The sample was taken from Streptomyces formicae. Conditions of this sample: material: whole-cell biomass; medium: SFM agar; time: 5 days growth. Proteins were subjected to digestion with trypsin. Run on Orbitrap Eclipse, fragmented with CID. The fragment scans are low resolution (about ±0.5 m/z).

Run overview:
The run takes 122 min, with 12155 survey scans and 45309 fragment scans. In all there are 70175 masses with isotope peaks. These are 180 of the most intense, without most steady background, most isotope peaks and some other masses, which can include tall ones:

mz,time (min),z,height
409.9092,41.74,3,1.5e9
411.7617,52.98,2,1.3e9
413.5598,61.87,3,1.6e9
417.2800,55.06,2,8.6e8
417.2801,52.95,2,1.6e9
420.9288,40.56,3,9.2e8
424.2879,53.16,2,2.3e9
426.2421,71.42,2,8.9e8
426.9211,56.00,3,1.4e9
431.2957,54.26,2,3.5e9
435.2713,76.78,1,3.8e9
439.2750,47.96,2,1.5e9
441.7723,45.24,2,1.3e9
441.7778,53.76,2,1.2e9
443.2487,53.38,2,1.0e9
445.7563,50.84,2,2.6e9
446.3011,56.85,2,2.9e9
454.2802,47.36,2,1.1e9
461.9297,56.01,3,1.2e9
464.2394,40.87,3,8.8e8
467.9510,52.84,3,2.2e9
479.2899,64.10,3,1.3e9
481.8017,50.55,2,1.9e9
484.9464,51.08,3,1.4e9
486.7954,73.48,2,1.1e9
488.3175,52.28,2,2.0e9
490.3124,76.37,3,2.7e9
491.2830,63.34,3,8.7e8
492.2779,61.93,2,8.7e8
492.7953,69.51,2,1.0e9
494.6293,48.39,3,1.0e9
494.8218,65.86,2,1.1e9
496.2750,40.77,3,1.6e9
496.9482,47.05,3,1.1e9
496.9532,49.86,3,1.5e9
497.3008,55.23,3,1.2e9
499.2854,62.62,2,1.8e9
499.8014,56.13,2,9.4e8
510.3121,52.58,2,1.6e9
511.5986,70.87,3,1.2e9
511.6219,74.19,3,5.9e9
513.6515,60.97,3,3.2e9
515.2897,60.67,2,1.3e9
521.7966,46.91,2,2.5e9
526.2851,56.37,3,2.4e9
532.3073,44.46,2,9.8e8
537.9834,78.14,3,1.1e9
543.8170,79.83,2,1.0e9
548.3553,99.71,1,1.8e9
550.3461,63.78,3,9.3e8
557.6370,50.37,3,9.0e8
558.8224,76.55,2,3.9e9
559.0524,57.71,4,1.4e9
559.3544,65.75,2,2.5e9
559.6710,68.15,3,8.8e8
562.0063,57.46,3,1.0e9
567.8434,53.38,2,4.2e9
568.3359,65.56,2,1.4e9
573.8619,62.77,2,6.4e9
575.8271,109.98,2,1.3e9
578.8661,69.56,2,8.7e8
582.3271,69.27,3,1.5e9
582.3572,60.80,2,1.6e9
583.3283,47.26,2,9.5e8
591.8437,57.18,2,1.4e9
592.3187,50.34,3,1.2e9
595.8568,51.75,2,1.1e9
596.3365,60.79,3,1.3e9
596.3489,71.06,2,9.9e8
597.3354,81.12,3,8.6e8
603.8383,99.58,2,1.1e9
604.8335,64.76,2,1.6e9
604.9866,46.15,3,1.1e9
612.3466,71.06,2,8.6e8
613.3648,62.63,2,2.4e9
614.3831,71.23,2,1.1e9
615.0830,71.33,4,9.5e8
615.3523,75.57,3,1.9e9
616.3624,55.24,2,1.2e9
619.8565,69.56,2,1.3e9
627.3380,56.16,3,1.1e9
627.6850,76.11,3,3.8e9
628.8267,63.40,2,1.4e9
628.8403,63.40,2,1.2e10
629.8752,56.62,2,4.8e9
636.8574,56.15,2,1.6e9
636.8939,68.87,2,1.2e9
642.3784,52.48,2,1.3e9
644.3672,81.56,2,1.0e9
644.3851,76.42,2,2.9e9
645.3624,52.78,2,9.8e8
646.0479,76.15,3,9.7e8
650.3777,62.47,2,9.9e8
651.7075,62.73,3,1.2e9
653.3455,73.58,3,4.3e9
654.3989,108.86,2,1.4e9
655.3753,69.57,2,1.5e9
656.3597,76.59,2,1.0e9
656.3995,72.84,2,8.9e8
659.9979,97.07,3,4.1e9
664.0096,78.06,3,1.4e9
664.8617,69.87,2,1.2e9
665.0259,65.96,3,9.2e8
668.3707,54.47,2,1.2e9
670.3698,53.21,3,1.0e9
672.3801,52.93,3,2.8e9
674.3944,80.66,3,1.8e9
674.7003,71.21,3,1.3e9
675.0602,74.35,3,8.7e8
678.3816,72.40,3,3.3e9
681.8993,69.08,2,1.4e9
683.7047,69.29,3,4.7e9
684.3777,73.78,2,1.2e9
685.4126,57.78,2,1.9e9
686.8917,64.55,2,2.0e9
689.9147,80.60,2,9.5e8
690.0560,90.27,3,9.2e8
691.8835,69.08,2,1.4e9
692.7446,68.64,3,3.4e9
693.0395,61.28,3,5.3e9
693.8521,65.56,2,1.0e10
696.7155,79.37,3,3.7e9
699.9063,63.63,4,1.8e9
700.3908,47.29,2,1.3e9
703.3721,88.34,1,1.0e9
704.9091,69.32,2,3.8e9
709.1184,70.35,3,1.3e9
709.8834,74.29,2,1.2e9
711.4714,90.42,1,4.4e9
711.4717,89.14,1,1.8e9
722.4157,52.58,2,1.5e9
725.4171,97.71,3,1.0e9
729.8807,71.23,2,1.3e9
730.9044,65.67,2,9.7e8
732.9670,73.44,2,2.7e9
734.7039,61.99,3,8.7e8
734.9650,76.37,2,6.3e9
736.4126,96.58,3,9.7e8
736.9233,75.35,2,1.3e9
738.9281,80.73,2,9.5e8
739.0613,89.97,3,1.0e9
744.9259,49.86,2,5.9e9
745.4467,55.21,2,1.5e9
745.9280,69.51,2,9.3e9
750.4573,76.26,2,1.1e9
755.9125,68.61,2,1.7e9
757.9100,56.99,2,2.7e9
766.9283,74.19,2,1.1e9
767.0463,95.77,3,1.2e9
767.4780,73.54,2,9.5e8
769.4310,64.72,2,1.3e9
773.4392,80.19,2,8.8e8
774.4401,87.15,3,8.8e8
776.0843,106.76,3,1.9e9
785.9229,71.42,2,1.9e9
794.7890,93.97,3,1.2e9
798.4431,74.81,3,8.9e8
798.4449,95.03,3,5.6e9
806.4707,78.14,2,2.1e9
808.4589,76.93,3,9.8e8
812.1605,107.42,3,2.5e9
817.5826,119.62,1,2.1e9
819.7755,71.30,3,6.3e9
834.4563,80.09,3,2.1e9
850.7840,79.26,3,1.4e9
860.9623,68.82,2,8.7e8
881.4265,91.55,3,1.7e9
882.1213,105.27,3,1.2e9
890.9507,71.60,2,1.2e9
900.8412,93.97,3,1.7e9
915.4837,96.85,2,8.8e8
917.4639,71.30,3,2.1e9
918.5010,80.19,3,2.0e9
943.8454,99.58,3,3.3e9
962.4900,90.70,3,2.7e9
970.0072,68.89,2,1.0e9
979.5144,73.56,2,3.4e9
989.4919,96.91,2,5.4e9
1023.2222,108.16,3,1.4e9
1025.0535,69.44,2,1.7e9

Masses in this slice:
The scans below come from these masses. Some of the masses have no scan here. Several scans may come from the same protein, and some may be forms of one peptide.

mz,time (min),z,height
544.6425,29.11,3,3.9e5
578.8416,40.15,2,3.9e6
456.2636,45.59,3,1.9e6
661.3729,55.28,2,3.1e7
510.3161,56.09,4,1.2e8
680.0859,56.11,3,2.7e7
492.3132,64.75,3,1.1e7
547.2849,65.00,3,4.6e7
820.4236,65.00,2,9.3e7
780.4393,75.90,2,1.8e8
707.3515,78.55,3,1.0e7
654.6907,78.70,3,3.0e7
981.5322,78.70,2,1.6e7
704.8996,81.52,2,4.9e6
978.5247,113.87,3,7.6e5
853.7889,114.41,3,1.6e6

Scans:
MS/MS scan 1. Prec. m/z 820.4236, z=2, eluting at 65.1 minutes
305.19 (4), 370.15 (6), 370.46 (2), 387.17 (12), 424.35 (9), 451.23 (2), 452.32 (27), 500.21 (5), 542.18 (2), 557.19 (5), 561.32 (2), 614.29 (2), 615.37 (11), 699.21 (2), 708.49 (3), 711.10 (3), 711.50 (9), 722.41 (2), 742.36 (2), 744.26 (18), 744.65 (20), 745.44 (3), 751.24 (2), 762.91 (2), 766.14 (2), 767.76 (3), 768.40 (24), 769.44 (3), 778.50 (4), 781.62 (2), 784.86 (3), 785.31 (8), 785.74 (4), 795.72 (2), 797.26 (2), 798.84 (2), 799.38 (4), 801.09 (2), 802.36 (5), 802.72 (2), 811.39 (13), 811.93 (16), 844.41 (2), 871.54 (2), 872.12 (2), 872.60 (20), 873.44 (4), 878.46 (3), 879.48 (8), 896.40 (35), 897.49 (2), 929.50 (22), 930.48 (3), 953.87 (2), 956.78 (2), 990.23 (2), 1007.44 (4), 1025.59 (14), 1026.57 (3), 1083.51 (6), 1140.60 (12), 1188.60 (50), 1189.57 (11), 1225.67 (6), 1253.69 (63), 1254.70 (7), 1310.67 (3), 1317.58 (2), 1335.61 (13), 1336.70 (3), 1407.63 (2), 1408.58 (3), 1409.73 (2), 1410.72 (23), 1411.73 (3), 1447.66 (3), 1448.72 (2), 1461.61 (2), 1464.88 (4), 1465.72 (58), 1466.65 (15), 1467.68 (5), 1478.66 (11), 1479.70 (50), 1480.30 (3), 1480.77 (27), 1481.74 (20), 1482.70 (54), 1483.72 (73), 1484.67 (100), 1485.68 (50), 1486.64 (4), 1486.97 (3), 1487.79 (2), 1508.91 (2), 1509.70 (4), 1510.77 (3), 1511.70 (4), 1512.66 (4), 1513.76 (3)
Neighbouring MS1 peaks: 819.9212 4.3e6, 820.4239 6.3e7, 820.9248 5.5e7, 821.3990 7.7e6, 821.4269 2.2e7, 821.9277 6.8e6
Fragment ions: 387.17: y(3), 500.21: y(4), 557.19: y(5), 711.50: y(7), 768.40: y(8), 896.40: y(9), 1025.59: y(10), 1188.60: y(11), 452.32: b(1), 615.37: b(2), 744.26: b(3), 872.60: b(4), 929.50: b(5), 1026.57: b(6), 1083.51: b(7), 1140.60: b(8), 1253.69: b(9), 1465.72: b(11), 370.15: y(3)-NH3, 878.46: y(9)-H2O, 879.48: y(9)-NH3, 1007.44: y(10)-H2O, 1447.66: b(11)-H2O, 424.35: a(1), 1225.67: a(9), 811.39: precursor-H2O++, 769.44: y(8) 13C, 873.44: b(4) 13C, 897.49: y(9) 13C, 930.48: b(5) 13C, 1189.57: y(11) 13C, 1254.70: b(9) 13C, 1466.65: b(11) 13C
Proposed sequence: [+304.2071]-FYEQGPGGLPDR, confident, 99%
From: glycogen phosphorylase (KY5_5584, A0A291QG66)

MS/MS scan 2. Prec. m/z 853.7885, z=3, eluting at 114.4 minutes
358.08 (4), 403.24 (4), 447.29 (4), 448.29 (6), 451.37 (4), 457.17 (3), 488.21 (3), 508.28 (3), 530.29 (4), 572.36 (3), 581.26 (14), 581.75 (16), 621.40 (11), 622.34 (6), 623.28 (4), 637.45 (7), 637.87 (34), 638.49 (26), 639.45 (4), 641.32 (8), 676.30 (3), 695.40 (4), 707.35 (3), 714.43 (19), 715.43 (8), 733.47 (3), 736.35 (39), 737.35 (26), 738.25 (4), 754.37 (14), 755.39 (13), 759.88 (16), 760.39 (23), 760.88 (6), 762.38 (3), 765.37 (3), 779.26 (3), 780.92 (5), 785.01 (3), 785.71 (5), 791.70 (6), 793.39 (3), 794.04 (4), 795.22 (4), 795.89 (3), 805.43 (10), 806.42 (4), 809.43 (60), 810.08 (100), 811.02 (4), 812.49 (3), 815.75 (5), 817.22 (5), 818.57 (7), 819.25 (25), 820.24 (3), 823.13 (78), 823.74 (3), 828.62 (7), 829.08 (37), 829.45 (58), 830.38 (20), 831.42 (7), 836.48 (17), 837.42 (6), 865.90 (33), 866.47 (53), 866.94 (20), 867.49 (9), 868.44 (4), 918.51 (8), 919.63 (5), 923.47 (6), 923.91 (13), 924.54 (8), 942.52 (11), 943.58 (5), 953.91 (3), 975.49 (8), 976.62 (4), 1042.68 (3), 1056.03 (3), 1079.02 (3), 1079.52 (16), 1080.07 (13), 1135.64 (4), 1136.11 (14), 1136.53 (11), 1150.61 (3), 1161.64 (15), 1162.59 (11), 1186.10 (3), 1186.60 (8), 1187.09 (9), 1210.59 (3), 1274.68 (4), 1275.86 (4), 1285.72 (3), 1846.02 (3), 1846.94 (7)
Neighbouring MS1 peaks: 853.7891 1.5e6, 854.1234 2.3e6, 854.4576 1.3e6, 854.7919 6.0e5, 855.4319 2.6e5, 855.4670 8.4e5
Fragment ions: 403.24: y(4), 714.43: y(7), 829.45: y(8), 942.52: y(9), 1285.72: y(12), 676.30: b(5), 805.43: b(6), 918.51: b(7), 975.49: b(8), 1161.64: b(9), 1274.68: b(10), 637.87: b(10)++, 695.40: b(11)++, 759.88: b(12)++, 809.43: b(13)++, 865.90: b(14)++, 1846.02: b(15), 923.91: b(15)++, 1079.52: b(18)++, 1135.64: b(19)++, 1186.60: b(20)++, 924.54: y(9)-H2O, 715.43: y(7) 13C, 806.42: b(6) 13C, 830.38: y(8) 13C, 919.63: b(7) 13C, 943.58: y(9) 13C, 976.62: b(8) 13C, 1162.59: b(9) 13C
Proposed sequence: [+304.2071]-GAATAELGWIDEVLDPDVLTIG, fairly confident, 90%
From: glycogen phosphorylase (KY5_5584, A0A291QG66)

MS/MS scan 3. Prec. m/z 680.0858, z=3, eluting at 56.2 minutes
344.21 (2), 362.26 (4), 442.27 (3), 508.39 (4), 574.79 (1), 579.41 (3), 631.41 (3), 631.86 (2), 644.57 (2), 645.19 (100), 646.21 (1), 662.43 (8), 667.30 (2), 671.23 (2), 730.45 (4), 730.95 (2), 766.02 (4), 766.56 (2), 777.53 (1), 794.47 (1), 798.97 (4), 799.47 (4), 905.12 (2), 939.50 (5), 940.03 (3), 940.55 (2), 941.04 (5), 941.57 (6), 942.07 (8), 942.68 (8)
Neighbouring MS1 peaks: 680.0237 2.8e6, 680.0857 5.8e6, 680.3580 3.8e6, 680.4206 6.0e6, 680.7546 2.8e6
Fragment ions: 508.39: y(2), 579.41: y(3), 798.97: y(12)++, 442.27: b(1), 631.41: b(8)++, 730.45: b(10)++, 766.02: b(11)++
Proposed sequence: [+304.2071]-HPERPVQIVVAGK[+304.2071], fairly confident, 90%
From: glycogen phosphorylase (KY5_5584, A0A291QG66)

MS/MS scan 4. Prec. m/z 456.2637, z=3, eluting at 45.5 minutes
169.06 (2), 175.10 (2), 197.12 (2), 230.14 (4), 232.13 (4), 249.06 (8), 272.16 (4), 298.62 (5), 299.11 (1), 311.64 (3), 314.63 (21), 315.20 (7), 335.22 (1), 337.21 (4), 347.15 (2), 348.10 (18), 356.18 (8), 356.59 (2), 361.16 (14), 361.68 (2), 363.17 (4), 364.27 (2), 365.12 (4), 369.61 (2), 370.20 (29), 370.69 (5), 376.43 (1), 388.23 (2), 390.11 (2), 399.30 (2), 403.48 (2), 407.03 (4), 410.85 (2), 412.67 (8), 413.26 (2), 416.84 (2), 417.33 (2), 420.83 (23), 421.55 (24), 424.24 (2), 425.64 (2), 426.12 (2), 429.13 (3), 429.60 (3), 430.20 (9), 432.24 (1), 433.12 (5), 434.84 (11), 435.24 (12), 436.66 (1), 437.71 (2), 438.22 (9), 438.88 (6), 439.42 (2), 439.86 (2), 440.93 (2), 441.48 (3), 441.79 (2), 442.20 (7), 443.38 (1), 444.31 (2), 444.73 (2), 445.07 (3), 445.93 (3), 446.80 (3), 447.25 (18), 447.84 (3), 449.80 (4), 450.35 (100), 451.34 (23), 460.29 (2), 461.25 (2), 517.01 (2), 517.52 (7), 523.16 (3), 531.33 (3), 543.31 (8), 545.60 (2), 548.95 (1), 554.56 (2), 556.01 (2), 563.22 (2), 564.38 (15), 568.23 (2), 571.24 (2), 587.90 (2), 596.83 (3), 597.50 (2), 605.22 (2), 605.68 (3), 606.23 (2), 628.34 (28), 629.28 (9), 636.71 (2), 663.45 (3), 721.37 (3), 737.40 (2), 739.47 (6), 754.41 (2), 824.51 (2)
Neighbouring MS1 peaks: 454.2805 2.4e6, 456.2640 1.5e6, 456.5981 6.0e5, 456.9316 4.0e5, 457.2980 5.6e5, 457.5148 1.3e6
Fragment ions: 175.10: y(1), 531.33: y(5), 628.34: y(6), 314.63: y(6)++, 824.51: y(8), 543.31: b(2), 739.47: b(4), 370.20: b(4)++, 450.35: precursor-H2O+++, 629.28: y(6) 13C
Proposed sequence: [+304.2071]-HTPVPAGIDR, confident, 99%
From: glycogen phosphorylase (KY5_5584, A0A291QG66)

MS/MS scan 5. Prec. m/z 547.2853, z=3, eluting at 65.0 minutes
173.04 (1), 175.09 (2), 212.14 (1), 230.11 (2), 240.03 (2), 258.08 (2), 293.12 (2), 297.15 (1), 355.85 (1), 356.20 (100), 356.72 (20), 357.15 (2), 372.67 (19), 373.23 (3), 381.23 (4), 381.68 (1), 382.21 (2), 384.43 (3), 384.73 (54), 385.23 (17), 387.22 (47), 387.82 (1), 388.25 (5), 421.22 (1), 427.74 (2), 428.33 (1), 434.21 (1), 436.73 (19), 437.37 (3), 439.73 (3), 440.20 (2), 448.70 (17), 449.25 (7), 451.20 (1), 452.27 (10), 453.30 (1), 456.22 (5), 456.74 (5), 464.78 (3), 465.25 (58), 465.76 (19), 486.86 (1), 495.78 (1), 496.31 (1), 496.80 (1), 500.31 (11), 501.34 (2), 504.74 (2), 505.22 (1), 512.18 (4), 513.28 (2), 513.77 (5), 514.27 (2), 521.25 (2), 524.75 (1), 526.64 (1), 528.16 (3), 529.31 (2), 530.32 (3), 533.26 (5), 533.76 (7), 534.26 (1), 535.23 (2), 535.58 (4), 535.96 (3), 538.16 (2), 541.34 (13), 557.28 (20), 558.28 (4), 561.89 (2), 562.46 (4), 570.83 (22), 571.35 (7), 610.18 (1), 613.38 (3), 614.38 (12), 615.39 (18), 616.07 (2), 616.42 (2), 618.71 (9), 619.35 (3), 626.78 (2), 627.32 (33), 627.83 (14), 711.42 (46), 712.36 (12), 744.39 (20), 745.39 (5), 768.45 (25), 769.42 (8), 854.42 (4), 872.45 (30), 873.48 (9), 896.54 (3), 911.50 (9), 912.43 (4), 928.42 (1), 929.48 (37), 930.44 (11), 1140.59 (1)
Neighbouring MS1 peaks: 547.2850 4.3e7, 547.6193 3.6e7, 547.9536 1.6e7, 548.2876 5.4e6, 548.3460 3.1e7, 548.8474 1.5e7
Same neutral mass as scan 1, in a different charge state and at about the same time. Shared peaks include that scan's b(5), b(8), y(3), y(4), y(5), y(7), y(8) and y(9).
Fragment ions: 175.09: y(1), 387.22: y(3), 500.31: y(4), 557.28: y(5), 614.38: y(6), 711.42: y(7), 356.20: y(7)++, 768.45: y(8), 384.73: y(8)++, 896.54: y(9), 448.70: y(9)++, 452.27: b(1), 615.39: b(2), 744.39: b(3), 872.45: b(4), 436.73: b(4)++, 929.48: b(5), 465.25: b(5)++, 1140.59: b(8), 570.83: b(8)++, 627.32: b(9)++, 439.73: y(9)-H2O++, 854.42: b(4)-H2O, 911.50: b(5)-H2O, 533.26: b(7)-H2O++, 561.89: b(8)-H2O++, 541.34: precursor-H2O+++, 453.30: b(1) 13C, 501.34: y(4) 13C, 558.28: y(5) 13C, 712.36: y(7) 13C, 745.39: b(3) 13C, 769.42: y(8) 13C, 873.48: b(4) 13C, 930.44: b(5) 13C
Proposed sequence: [+304.2071]-FYEQGPGGLPDR, confident, 99%
From: glycogen phosphorylase (KY5_5584, A0A291QG66)

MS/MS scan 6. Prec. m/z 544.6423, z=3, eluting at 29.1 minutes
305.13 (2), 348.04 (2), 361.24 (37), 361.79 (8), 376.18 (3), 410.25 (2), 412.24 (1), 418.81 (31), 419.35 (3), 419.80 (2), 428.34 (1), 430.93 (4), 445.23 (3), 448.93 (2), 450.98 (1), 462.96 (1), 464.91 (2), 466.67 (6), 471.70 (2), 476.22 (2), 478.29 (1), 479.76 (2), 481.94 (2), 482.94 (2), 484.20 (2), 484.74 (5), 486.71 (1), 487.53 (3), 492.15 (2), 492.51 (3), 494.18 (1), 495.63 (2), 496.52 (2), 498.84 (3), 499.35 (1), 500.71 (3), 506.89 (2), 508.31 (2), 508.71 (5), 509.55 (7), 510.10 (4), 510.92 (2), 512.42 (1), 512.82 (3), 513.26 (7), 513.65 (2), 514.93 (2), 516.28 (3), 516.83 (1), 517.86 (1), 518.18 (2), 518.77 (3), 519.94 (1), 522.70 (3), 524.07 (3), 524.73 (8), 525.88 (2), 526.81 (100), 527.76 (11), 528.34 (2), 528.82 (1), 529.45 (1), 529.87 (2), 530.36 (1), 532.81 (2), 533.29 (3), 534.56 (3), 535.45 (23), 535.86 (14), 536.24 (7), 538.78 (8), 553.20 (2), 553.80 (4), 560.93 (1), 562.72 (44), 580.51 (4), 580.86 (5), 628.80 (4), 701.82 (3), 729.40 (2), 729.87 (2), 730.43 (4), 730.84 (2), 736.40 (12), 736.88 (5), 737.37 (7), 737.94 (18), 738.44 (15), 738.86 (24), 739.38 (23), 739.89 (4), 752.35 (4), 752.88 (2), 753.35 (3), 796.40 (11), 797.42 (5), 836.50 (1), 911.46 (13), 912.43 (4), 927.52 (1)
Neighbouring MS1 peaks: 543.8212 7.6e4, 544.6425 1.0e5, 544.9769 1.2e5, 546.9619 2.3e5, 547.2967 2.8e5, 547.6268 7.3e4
Fragment ions: 361.24: y(4)++, 418.81: y(5)++, 376.18: b(1), 796.40: b(5), 911.46: b(6), 538.78: precursor-H2O+++, 797.42: b(5) 13C, 912.43: b(6) 13C
Proposed sequence: [+304.2071]-AHPADDGGK[+304.2071]R, confident, 98%
From: glycogen phosphorylase (KY5_5584, A0A291QG66)

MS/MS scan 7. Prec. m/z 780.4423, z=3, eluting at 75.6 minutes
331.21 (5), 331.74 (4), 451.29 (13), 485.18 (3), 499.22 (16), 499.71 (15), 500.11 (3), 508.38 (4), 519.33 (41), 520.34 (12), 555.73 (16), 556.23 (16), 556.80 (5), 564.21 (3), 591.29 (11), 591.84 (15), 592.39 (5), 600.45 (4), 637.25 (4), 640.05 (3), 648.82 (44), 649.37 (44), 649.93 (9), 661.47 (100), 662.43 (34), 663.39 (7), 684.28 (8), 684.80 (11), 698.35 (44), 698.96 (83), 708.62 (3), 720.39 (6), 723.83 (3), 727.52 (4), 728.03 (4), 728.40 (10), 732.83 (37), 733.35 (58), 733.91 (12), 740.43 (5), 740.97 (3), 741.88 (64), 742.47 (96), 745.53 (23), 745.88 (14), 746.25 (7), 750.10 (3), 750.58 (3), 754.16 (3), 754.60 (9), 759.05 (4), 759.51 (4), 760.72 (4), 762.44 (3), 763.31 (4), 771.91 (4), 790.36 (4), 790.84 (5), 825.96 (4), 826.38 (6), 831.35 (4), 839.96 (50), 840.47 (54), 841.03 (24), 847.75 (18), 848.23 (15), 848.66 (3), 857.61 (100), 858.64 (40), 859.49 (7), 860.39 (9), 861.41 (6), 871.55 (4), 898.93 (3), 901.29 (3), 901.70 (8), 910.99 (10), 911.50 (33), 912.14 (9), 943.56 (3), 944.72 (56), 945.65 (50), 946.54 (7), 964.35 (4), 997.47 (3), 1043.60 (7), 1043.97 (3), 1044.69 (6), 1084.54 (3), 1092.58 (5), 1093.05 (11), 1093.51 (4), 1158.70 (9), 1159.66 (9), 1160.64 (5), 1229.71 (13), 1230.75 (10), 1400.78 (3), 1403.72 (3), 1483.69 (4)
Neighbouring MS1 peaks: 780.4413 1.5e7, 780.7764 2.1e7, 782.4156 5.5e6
Fragment ions: 451.29: y(1), 661.47: y(3), 857.61: y(5), 944.72: y(6), 1158.70: y(8), 1229.71: y(9), 740.43: y(11)++, 911.50: y(14)++, 519.33: b(2), 745.53: b(4), 860.39: b(5), 997.47: b(6), 499.22: b(6)++, 556.23: b(7)++, 591.29: b(8)++, 648.82: b(9)++, 698.35: b(10)++, 741.88: b(11)++, 839.96: b(13)++, 727.52: b(4)-H2O, 728.40: b(4)-NH3, 1092.58: b(7)-H2O, 520.34: b(2) 13C, 662.43: y(3) 13C, 858.64: y(5) 13C, 861.41: b(5) 13C, 1230.75: y(9) 13C
Proposed sequence: [+304.2071]-VDPEDHIADVSPVPLK[+304.2071], confident, 99%
From: glycogen phosphorylase (KY5_5584, A0A291QG66)

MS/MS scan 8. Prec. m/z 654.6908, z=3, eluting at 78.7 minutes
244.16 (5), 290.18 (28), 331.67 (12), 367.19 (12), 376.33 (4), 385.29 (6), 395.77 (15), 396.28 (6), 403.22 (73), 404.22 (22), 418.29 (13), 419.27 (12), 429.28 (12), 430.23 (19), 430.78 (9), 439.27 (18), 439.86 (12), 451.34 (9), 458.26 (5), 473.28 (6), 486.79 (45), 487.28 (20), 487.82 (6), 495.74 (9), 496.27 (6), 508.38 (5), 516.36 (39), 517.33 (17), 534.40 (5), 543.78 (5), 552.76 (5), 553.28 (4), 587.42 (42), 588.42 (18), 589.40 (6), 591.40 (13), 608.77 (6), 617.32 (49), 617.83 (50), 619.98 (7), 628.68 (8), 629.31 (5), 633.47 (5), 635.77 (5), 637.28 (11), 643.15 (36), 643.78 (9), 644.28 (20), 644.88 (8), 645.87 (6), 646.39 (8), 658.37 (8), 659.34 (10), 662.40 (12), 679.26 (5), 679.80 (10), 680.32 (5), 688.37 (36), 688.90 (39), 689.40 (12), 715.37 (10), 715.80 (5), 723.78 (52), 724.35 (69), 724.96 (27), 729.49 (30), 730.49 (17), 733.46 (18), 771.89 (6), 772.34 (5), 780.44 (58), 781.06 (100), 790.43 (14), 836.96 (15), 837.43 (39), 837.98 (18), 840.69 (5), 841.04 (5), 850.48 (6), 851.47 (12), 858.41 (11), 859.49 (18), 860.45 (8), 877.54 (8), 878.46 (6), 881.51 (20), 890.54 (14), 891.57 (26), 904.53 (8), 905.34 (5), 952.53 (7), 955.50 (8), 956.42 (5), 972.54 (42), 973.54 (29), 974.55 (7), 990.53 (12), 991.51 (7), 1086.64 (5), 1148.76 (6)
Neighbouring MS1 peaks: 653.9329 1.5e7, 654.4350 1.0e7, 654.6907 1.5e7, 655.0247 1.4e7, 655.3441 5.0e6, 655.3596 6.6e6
Fragment ions: 290.18: y(2), 403.22: y(3), 516.36: y(4), 587.42: y(5), 658.37: y(6), 729.49: y(7), 858.41: y(8), 972.54: y(9), 486.79: y(9)++, 376.33: b(1), 591.40: b(3), 662.40: b(4), 733.46: b(5), 790.43: b(6), 877.54: b(7), 990.53: b(8), 495.74: b(8)++, 617.32: b(10)++, 688.37: b(12)++, 724.35: b(13)++, 780.44: b(14)++, 837.43: b(15)++, 385.29: y(3)-H2O, 955.50: y(9)-NH3, 859.49: b(7)-H2O, 1086.64: b(9)-H2O, 404.22: y(3) 13C, 517.33: y(4) 13C, 588.42: y(5) 13C, 730.49: y(7) 13C, 878.46: b(7) 13C, 956.42: y(9)-NH3 13C, 973.54: y(9) 13C, 991.51: b(8) 13C
Proposed sequence: [+304.2071]-ASQAAGSLNEAAAILDR, confident, 99%
From: Putative transcriptional regulator (KY5_6974c, A0A291QK90)

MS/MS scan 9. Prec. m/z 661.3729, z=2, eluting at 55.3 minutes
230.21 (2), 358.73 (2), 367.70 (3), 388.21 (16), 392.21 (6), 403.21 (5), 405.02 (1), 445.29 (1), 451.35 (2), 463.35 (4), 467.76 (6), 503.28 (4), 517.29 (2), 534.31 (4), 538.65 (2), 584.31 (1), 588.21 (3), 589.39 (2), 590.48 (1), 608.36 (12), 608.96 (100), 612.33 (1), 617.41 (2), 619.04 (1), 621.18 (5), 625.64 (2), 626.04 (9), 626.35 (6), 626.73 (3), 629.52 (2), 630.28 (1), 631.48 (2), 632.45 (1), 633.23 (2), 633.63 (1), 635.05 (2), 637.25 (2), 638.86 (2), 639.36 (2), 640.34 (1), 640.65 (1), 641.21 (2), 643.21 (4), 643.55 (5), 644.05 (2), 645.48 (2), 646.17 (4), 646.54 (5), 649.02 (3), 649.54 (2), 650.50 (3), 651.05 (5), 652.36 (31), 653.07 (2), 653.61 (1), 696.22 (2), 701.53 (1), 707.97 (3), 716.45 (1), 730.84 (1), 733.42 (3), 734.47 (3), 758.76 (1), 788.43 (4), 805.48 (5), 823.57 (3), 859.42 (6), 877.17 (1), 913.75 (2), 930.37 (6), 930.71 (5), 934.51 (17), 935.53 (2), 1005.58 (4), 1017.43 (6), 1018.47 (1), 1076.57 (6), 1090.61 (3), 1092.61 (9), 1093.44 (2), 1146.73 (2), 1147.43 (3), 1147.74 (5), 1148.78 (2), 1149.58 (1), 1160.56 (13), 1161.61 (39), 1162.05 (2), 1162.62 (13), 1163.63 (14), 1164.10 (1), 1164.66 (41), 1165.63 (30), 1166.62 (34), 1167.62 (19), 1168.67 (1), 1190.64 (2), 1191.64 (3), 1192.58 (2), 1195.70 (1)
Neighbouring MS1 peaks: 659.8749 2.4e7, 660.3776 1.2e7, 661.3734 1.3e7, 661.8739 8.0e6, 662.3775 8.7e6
Fragment ions: 388.21: y(4), 517.29: y(5), 588.21: y(6), 788.43: y(8), 859.42: y(9), 392.21: b(1), 463.35: b(2), 534.31: b(3), 734.47: b(5), 805.48: b(6), 934.51: b(7), 1005.58: b(8), 1076.57: b(9), 1147.74: b(10), 652.36: precursor-H2O++, 935.53: b(7) 13C, 1148.78: b(10) 13C
Proposed sequence: [+304.2071]-SAASLAEAAAR, confident, 99%
From: L-aspartate oxidase (KY5_4478, A0A291QDB0)

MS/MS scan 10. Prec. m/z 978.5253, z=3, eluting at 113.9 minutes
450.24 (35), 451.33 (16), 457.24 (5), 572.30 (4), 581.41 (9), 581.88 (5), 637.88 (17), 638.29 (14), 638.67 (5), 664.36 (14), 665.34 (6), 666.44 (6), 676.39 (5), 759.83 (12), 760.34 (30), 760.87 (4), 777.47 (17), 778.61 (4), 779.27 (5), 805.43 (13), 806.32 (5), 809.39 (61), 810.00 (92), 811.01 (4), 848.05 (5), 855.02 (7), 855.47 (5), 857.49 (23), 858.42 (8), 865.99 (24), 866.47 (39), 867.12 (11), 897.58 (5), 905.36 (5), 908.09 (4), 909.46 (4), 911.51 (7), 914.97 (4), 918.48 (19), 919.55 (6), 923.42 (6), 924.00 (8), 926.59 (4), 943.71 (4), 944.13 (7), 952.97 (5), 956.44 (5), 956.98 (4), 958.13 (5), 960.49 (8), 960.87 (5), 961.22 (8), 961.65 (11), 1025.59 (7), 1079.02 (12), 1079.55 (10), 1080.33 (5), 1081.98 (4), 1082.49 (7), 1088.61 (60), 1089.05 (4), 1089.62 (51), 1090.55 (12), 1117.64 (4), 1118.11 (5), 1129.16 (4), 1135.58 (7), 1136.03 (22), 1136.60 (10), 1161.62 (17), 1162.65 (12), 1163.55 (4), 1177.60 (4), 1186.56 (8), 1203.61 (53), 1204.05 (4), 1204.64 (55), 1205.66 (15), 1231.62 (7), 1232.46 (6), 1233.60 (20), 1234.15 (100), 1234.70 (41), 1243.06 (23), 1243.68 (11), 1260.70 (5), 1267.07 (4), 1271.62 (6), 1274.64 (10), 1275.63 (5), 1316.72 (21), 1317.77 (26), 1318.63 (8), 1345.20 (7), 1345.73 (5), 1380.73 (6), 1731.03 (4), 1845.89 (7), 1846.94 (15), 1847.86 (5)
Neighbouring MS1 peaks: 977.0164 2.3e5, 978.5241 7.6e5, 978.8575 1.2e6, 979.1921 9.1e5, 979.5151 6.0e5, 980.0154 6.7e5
Relative to scan 2, this peptide measures about 374.21 Da heavier. Recurring here: scan 2's b(9), b(10), b(10)++, b(12)++, b(13)++, b(14)++, b(15) and b(19)++. Moved by the same mass: that scan's y(4) to 777.47 (y(7) here), y(7) to 1088.61 (y(10) here), y(8) to 1203.61 (y(11) here), y(9) to 1316.72 (y(12) here).
Fragment ions: 450.24: y(4), 664.36: y(6), 777.47: y(7), 1088.61: y(10), 1203.61: y(11), 1316.72: y(12), 676.39: b(5), 805.43: b(6), 918.48: b(7), 1161.62: b(9), 581.41: b(9)++, 1274.64: b(10), 637.88: b(10)++, 760.34: b(12)++, 809.39: b(13)++, 1731.03: b(14), 865.99: b(14)++, 1845.89: b(15), 1079.02: b(18)++, 1136.03: b(19)++, 1233.60: b(21)-H2O++, 665.34: y(6) 13C, 778.61: y(7) 13C, 806.32: b(6) 13C, 919.55: b(7) 13C, 1162.65: b(9) 13C, 1275.63: b(10) 13C
Proposed sequence: [+304.2071]-GAATAELGWIDEVLDPDVLTIGFAR, fairly confident, 90%
From: glycogen phosphorylase (KY5_5584, A0A291QG66)

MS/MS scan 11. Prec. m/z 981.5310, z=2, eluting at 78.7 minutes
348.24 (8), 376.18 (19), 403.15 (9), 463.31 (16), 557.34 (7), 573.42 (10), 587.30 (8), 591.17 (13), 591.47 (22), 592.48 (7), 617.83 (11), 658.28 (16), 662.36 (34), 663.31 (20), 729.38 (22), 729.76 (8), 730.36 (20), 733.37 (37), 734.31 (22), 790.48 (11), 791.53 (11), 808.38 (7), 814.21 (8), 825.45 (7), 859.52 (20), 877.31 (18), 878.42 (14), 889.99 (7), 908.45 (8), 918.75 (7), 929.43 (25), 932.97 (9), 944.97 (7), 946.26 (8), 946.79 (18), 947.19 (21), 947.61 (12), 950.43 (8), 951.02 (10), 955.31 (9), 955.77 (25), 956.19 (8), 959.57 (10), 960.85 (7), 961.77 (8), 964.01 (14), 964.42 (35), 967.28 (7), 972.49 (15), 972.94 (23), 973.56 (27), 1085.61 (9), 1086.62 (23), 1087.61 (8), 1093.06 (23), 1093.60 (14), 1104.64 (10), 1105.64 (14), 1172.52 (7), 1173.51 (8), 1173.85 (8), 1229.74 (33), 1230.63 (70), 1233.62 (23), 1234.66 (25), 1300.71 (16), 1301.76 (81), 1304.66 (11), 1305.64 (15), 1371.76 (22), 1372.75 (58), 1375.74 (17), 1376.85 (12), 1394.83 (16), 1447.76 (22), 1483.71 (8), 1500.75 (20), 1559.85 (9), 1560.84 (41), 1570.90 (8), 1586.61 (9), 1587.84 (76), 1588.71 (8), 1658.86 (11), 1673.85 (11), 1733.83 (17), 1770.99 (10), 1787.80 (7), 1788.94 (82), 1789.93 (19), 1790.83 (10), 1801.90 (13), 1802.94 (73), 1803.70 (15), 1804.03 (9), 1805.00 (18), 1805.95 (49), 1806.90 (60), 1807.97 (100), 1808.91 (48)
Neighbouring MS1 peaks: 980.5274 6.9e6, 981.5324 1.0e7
The same neutral mass as scan 8, at another charge and at about the same time. Shared peaks include scan 8's b(4), b(5), b(6), b(7), y(3), y(5), y(6) and y(7).
Fragment ions: 403.15: y(3), 587.30: y(5), 658.28: y(6), 729.38: y(7), 1085.61: y(10), 1172.52: y(11), 1229.74: y(12), 1300.71: y(13), 1371.76: y(14), 1586.61: y(16), 376.18: b(1), 463.31: b(2), 591.47: b(3), 662.36: b(4), 733.37: b(5), 790.48: b(6), 877.31: b(7), 1104.64: b(9), 1233.62: b(10), 1304.66: b(11), 1375.74: b(12), 1559.85: b(14), 1787.80: b(16), 573.42: b(3)-H2O, 859.52: b(7)-H2O, 1086.62: b(9)-H2O, 1770.99: b(16)-NH3, 348.24: a(1), 592.48: b(3) 13C, 663.31: b(4) 13C, 734.31: b(5) 13C, 1376.85: b(12) 13C
Proposed sequence: [+304.2071]-ASQAAGSLNEAAAILDR, confident, 99%
From: Putative transcriptional regulator (KY5_6974c, A0A291QK90)

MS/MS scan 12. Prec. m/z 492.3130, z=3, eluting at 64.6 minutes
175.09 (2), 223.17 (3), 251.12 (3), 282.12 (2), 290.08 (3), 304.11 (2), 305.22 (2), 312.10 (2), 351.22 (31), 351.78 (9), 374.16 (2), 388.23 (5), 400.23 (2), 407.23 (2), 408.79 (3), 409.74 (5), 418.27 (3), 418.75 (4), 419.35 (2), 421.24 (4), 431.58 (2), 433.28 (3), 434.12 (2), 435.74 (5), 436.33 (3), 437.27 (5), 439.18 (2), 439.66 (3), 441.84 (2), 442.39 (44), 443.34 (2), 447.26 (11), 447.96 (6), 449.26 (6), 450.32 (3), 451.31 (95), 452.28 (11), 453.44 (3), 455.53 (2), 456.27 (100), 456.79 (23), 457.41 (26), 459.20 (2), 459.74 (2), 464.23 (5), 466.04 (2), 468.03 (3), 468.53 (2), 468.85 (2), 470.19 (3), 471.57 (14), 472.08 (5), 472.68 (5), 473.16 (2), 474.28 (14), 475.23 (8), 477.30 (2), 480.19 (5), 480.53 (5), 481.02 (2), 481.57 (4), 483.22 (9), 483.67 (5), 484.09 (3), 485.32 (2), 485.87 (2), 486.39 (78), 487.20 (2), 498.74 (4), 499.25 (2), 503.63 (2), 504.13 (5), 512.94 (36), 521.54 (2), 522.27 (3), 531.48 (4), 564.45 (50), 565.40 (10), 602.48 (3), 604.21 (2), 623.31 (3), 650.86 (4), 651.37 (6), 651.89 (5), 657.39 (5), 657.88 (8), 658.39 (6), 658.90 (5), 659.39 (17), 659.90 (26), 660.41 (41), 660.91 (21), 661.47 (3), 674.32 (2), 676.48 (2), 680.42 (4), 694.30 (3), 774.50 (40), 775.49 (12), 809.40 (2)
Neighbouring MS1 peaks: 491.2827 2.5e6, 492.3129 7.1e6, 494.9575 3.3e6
Fragment ions: 451.31: y(1), 564.45: y(2), 351.22: y(3)++, 418.27: b(1), 531.48: b(2), 602.48: b(3), 659.39: b(4), 774.50: b(5), 456.27: b(6)++, 512.94: b(7)++, 447.26: b(6)-H2O++, 486.39: precursor-H2O+++, 452.28: y(1) 13C, 565.40: y(2) 13C, 775.49: b(5) 13C
Proposed sequence: [+304.2071]-ILAGDHLK[+304.2071], confident, 99%
From: glycogen phosphorylase (KY5_5584, A0A291QG66)

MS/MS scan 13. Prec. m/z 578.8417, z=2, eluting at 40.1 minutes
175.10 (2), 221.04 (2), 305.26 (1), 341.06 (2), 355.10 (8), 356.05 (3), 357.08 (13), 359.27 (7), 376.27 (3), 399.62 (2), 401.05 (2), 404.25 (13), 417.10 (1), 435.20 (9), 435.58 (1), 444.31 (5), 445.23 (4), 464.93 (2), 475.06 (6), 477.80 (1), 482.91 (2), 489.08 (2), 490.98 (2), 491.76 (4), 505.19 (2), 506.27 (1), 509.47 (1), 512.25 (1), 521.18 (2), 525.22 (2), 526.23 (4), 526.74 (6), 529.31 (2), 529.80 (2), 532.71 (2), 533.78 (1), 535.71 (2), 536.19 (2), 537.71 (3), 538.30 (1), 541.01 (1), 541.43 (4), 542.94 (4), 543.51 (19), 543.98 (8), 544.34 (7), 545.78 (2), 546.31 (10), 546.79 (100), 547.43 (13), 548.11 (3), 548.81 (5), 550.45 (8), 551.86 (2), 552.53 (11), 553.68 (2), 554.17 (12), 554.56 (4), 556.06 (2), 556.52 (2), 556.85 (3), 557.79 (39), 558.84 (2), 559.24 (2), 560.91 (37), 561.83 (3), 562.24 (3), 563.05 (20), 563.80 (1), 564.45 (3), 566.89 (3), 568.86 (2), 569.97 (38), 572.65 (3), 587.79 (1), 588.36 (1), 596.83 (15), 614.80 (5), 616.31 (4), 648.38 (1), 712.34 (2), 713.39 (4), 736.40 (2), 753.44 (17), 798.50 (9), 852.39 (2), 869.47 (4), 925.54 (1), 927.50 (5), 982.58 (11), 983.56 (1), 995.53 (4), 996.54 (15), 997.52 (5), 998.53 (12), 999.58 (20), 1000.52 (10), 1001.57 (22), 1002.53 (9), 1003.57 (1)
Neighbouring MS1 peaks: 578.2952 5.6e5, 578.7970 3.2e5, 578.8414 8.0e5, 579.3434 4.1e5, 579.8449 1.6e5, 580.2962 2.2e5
Fragment ions: 359.27: y(3), 616.31: y(6), 753.44: y(7), 404.25: b(1), 798.50: b(5), 869.47: b(6), 982.58: b(7), 376.27: a(1), 569.97: precursor-H2O++, 983.56: b(7) 13C
Proposed sequence: [+304.2071]-VHGAEALR, fairly confident, 90%
From: Suppressor of fused-like domain-containing protein (KY5_5265, A0A291QFP9)

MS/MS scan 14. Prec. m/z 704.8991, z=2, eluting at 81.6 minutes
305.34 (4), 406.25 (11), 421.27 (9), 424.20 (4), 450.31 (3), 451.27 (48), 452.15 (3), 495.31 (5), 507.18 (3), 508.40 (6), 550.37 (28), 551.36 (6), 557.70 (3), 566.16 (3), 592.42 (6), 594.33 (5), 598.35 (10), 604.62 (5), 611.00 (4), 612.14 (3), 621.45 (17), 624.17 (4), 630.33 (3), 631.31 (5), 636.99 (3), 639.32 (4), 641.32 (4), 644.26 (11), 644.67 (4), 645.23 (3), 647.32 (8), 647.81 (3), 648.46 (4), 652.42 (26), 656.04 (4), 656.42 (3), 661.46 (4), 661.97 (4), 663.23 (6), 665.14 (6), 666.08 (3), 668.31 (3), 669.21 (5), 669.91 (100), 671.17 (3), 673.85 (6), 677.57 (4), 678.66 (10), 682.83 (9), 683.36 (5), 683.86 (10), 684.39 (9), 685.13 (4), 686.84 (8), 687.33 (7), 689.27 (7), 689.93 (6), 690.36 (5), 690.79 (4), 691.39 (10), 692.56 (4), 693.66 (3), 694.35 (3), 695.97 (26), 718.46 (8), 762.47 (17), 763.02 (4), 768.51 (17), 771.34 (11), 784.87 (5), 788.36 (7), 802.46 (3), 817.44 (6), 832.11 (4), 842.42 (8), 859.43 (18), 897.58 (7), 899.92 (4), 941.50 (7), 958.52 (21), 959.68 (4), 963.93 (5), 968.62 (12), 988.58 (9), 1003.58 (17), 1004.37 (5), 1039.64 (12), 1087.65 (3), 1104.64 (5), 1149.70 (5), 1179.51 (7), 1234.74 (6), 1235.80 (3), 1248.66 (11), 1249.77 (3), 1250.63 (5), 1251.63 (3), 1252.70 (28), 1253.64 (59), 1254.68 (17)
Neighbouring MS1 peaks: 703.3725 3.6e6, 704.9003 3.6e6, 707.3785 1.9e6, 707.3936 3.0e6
Fragment ions: 421.27: y(3), 550.37: y(4), 647.32: y(5), 718.46: y(6), 817.44: y(7), 1003.58: y(8), 406.25: b(1), 592.42: b(2), 691.39: b(3), 762.47: b(4), 859.43: b(5), 988.58: b(6), 1087.65: b(7), 1234.74: b(8), 630.33: y(5)-NH3, 695.97: precursor-H2O++, 551.36: y(4) 13C, 692.56: b(3) 13C, 1235.80: b(8) 13C
Proposed sequence: [+304.2071]-TWVAPEVFR, confident, 99%
From: glycogen phosphorylase (KY5_5584, A0A291QG66)

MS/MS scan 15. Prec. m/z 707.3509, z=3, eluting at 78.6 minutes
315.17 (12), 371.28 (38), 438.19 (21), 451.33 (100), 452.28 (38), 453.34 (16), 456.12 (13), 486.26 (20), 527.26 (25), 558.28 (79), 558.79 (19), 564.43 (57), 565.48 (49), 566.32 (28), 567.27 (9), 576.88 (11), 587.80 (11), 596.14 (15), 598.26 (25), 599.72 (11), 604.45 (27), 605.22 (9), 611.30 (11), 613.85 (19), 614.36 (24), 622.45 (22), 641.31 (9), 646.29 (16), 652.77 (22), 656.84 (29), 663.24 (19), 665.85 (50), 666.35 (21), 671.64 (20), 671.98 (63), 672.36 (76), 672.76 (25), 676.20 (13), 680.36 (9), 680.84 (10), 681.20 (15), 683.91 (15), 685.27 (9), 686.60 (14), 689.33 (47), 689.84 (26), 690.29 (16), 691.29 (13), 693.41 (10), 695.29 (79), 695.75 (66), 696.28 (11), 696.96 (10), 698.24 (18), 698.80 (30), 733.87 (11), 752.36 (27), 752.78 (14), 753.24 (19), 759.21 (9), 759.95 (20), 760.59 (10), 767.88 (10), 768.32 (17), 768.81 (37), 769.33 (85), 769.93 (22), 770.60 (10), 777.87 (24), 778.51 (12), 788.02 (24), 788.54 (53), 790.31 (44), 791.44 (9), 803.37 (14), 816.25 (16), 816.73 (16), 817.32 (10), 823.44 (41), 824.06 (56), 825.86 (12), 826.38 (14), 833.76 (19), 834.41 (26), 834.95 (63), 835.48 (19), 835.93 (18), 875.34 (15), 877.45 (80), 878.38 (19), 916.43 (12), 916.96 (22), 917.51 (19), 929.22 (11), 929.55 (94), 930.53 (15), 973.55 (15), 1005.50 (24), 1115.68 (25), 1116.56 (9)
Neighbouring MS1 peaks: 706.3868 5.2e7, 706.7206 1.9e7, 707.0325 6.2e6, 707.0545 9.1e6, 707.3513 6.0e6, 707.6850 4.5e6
Fragment ions: 371.28: y(3), 486.26: y(4), 646.29: y(5), 790.31: y(7), 877.45: y(8), 1005.50: y(9), 652.77: y(11)++, 604.45: b(3), 929.55: b(6), 1115.68: b(7), 622.45: b(8)++, 665.85: b(9)++, 973.55: b(15)++, 791.44: y(7) 13C, 878.38: y(8) 13C, 930.53: b(6) 13C, 1116.56: b(7) 13C
Proposed sequence: [+304.2071]-ALDPDLWQSSGC[+57.0215]DPVR, fairly confident, 90%
From: glycogen phosphorylase (KY5_5584, A0A291QG66)

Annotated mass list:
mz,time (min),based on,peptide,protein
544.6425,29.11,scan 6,[+304.2071]-AHPADDGGK[+304.2071]R,glycogen phosphorylase (A0A291QG66)
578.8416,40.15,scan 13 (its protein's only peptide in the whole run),[+304.2071]-VHGAEALR,Suppressor of fused-like domain-containing protein (A0A291QFP9) (rests on one peptide)
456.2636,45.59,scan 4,[+304.2071]-HTPVPAGIDR,glycogen phosphorylase (A0A291QG66)
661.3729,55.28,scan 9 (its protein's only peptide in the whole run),[+304.2071]-SAASLAEAAAR,L-aspartate oxidase (A0A291QDB0) (rests on one peptide)
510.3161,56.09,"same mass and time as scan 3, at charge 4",[+304.2071]-HPERPVQIVVAGK[+304.2071],glycogen phosphorylase (A0A291QG66)
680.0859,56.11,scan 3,[+304.2071]-HPERPVQIVVAGK[+304.2071],glycogen phosphorylase (A0A291QG66)
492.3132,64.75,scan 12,[+304.2071]-ILAGDHLK[+304.2071],glycogen phosphorylase (A0A291QG66)
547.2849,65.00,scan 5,[+304.2071]-FYEQGPGGLPDR,glycogen phosphorylase (A0A291QG66)
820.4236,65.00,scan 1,[+304.2071]-FYEQGPGGLPDR,glycogen phosphorylase (A0A291QG66)
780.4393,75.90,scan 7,[+304.2071]-VDPEDHIADVSPVPLK[+304.2071],glycogen phosphorylase (A0A291QG66)
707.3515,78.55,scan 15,[+304.2071]-ALDPDLWQSSGC[+57.0215]DPVR,glycogen phosphorylase (A0A291QG66)
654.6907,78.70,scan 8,[+304.2071]-ASQAAGSLNEAAAILDR,Putative transcriptional regulator (A0A291QK90)
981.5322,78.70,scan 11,[+304.2071]-ASQAAGSLNEAAAILDR,Putative transcriptional regulator (A0A291QK90)
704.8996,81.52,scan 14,[+304.2071]-TWVAPEVFR,glycogen phosphorylase (A0A291QG66)
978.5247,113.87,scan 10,[+304.2071]-GAATAELGWIDEVLDPDVLTIGFAR,glycogen phosphorylase (A0A291QG66)
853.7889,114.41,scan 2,[+304.2071]-GAATAELGWIDEVLDPDVLTIG,glycogen phosphorylase (A0A291QG66)

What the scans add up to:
- Scans 1, 2, 3, 4, 5, 6, 7, 10, 12, 14 and 15: 10 peptides of glycogen phosphorylase (KY5_5584, A0A291QG66). These scans cover residues 41-56, 139-146, 328-337, 430-438, 503-527, 551-573, 690-701 and 808-823 of its 886 residues.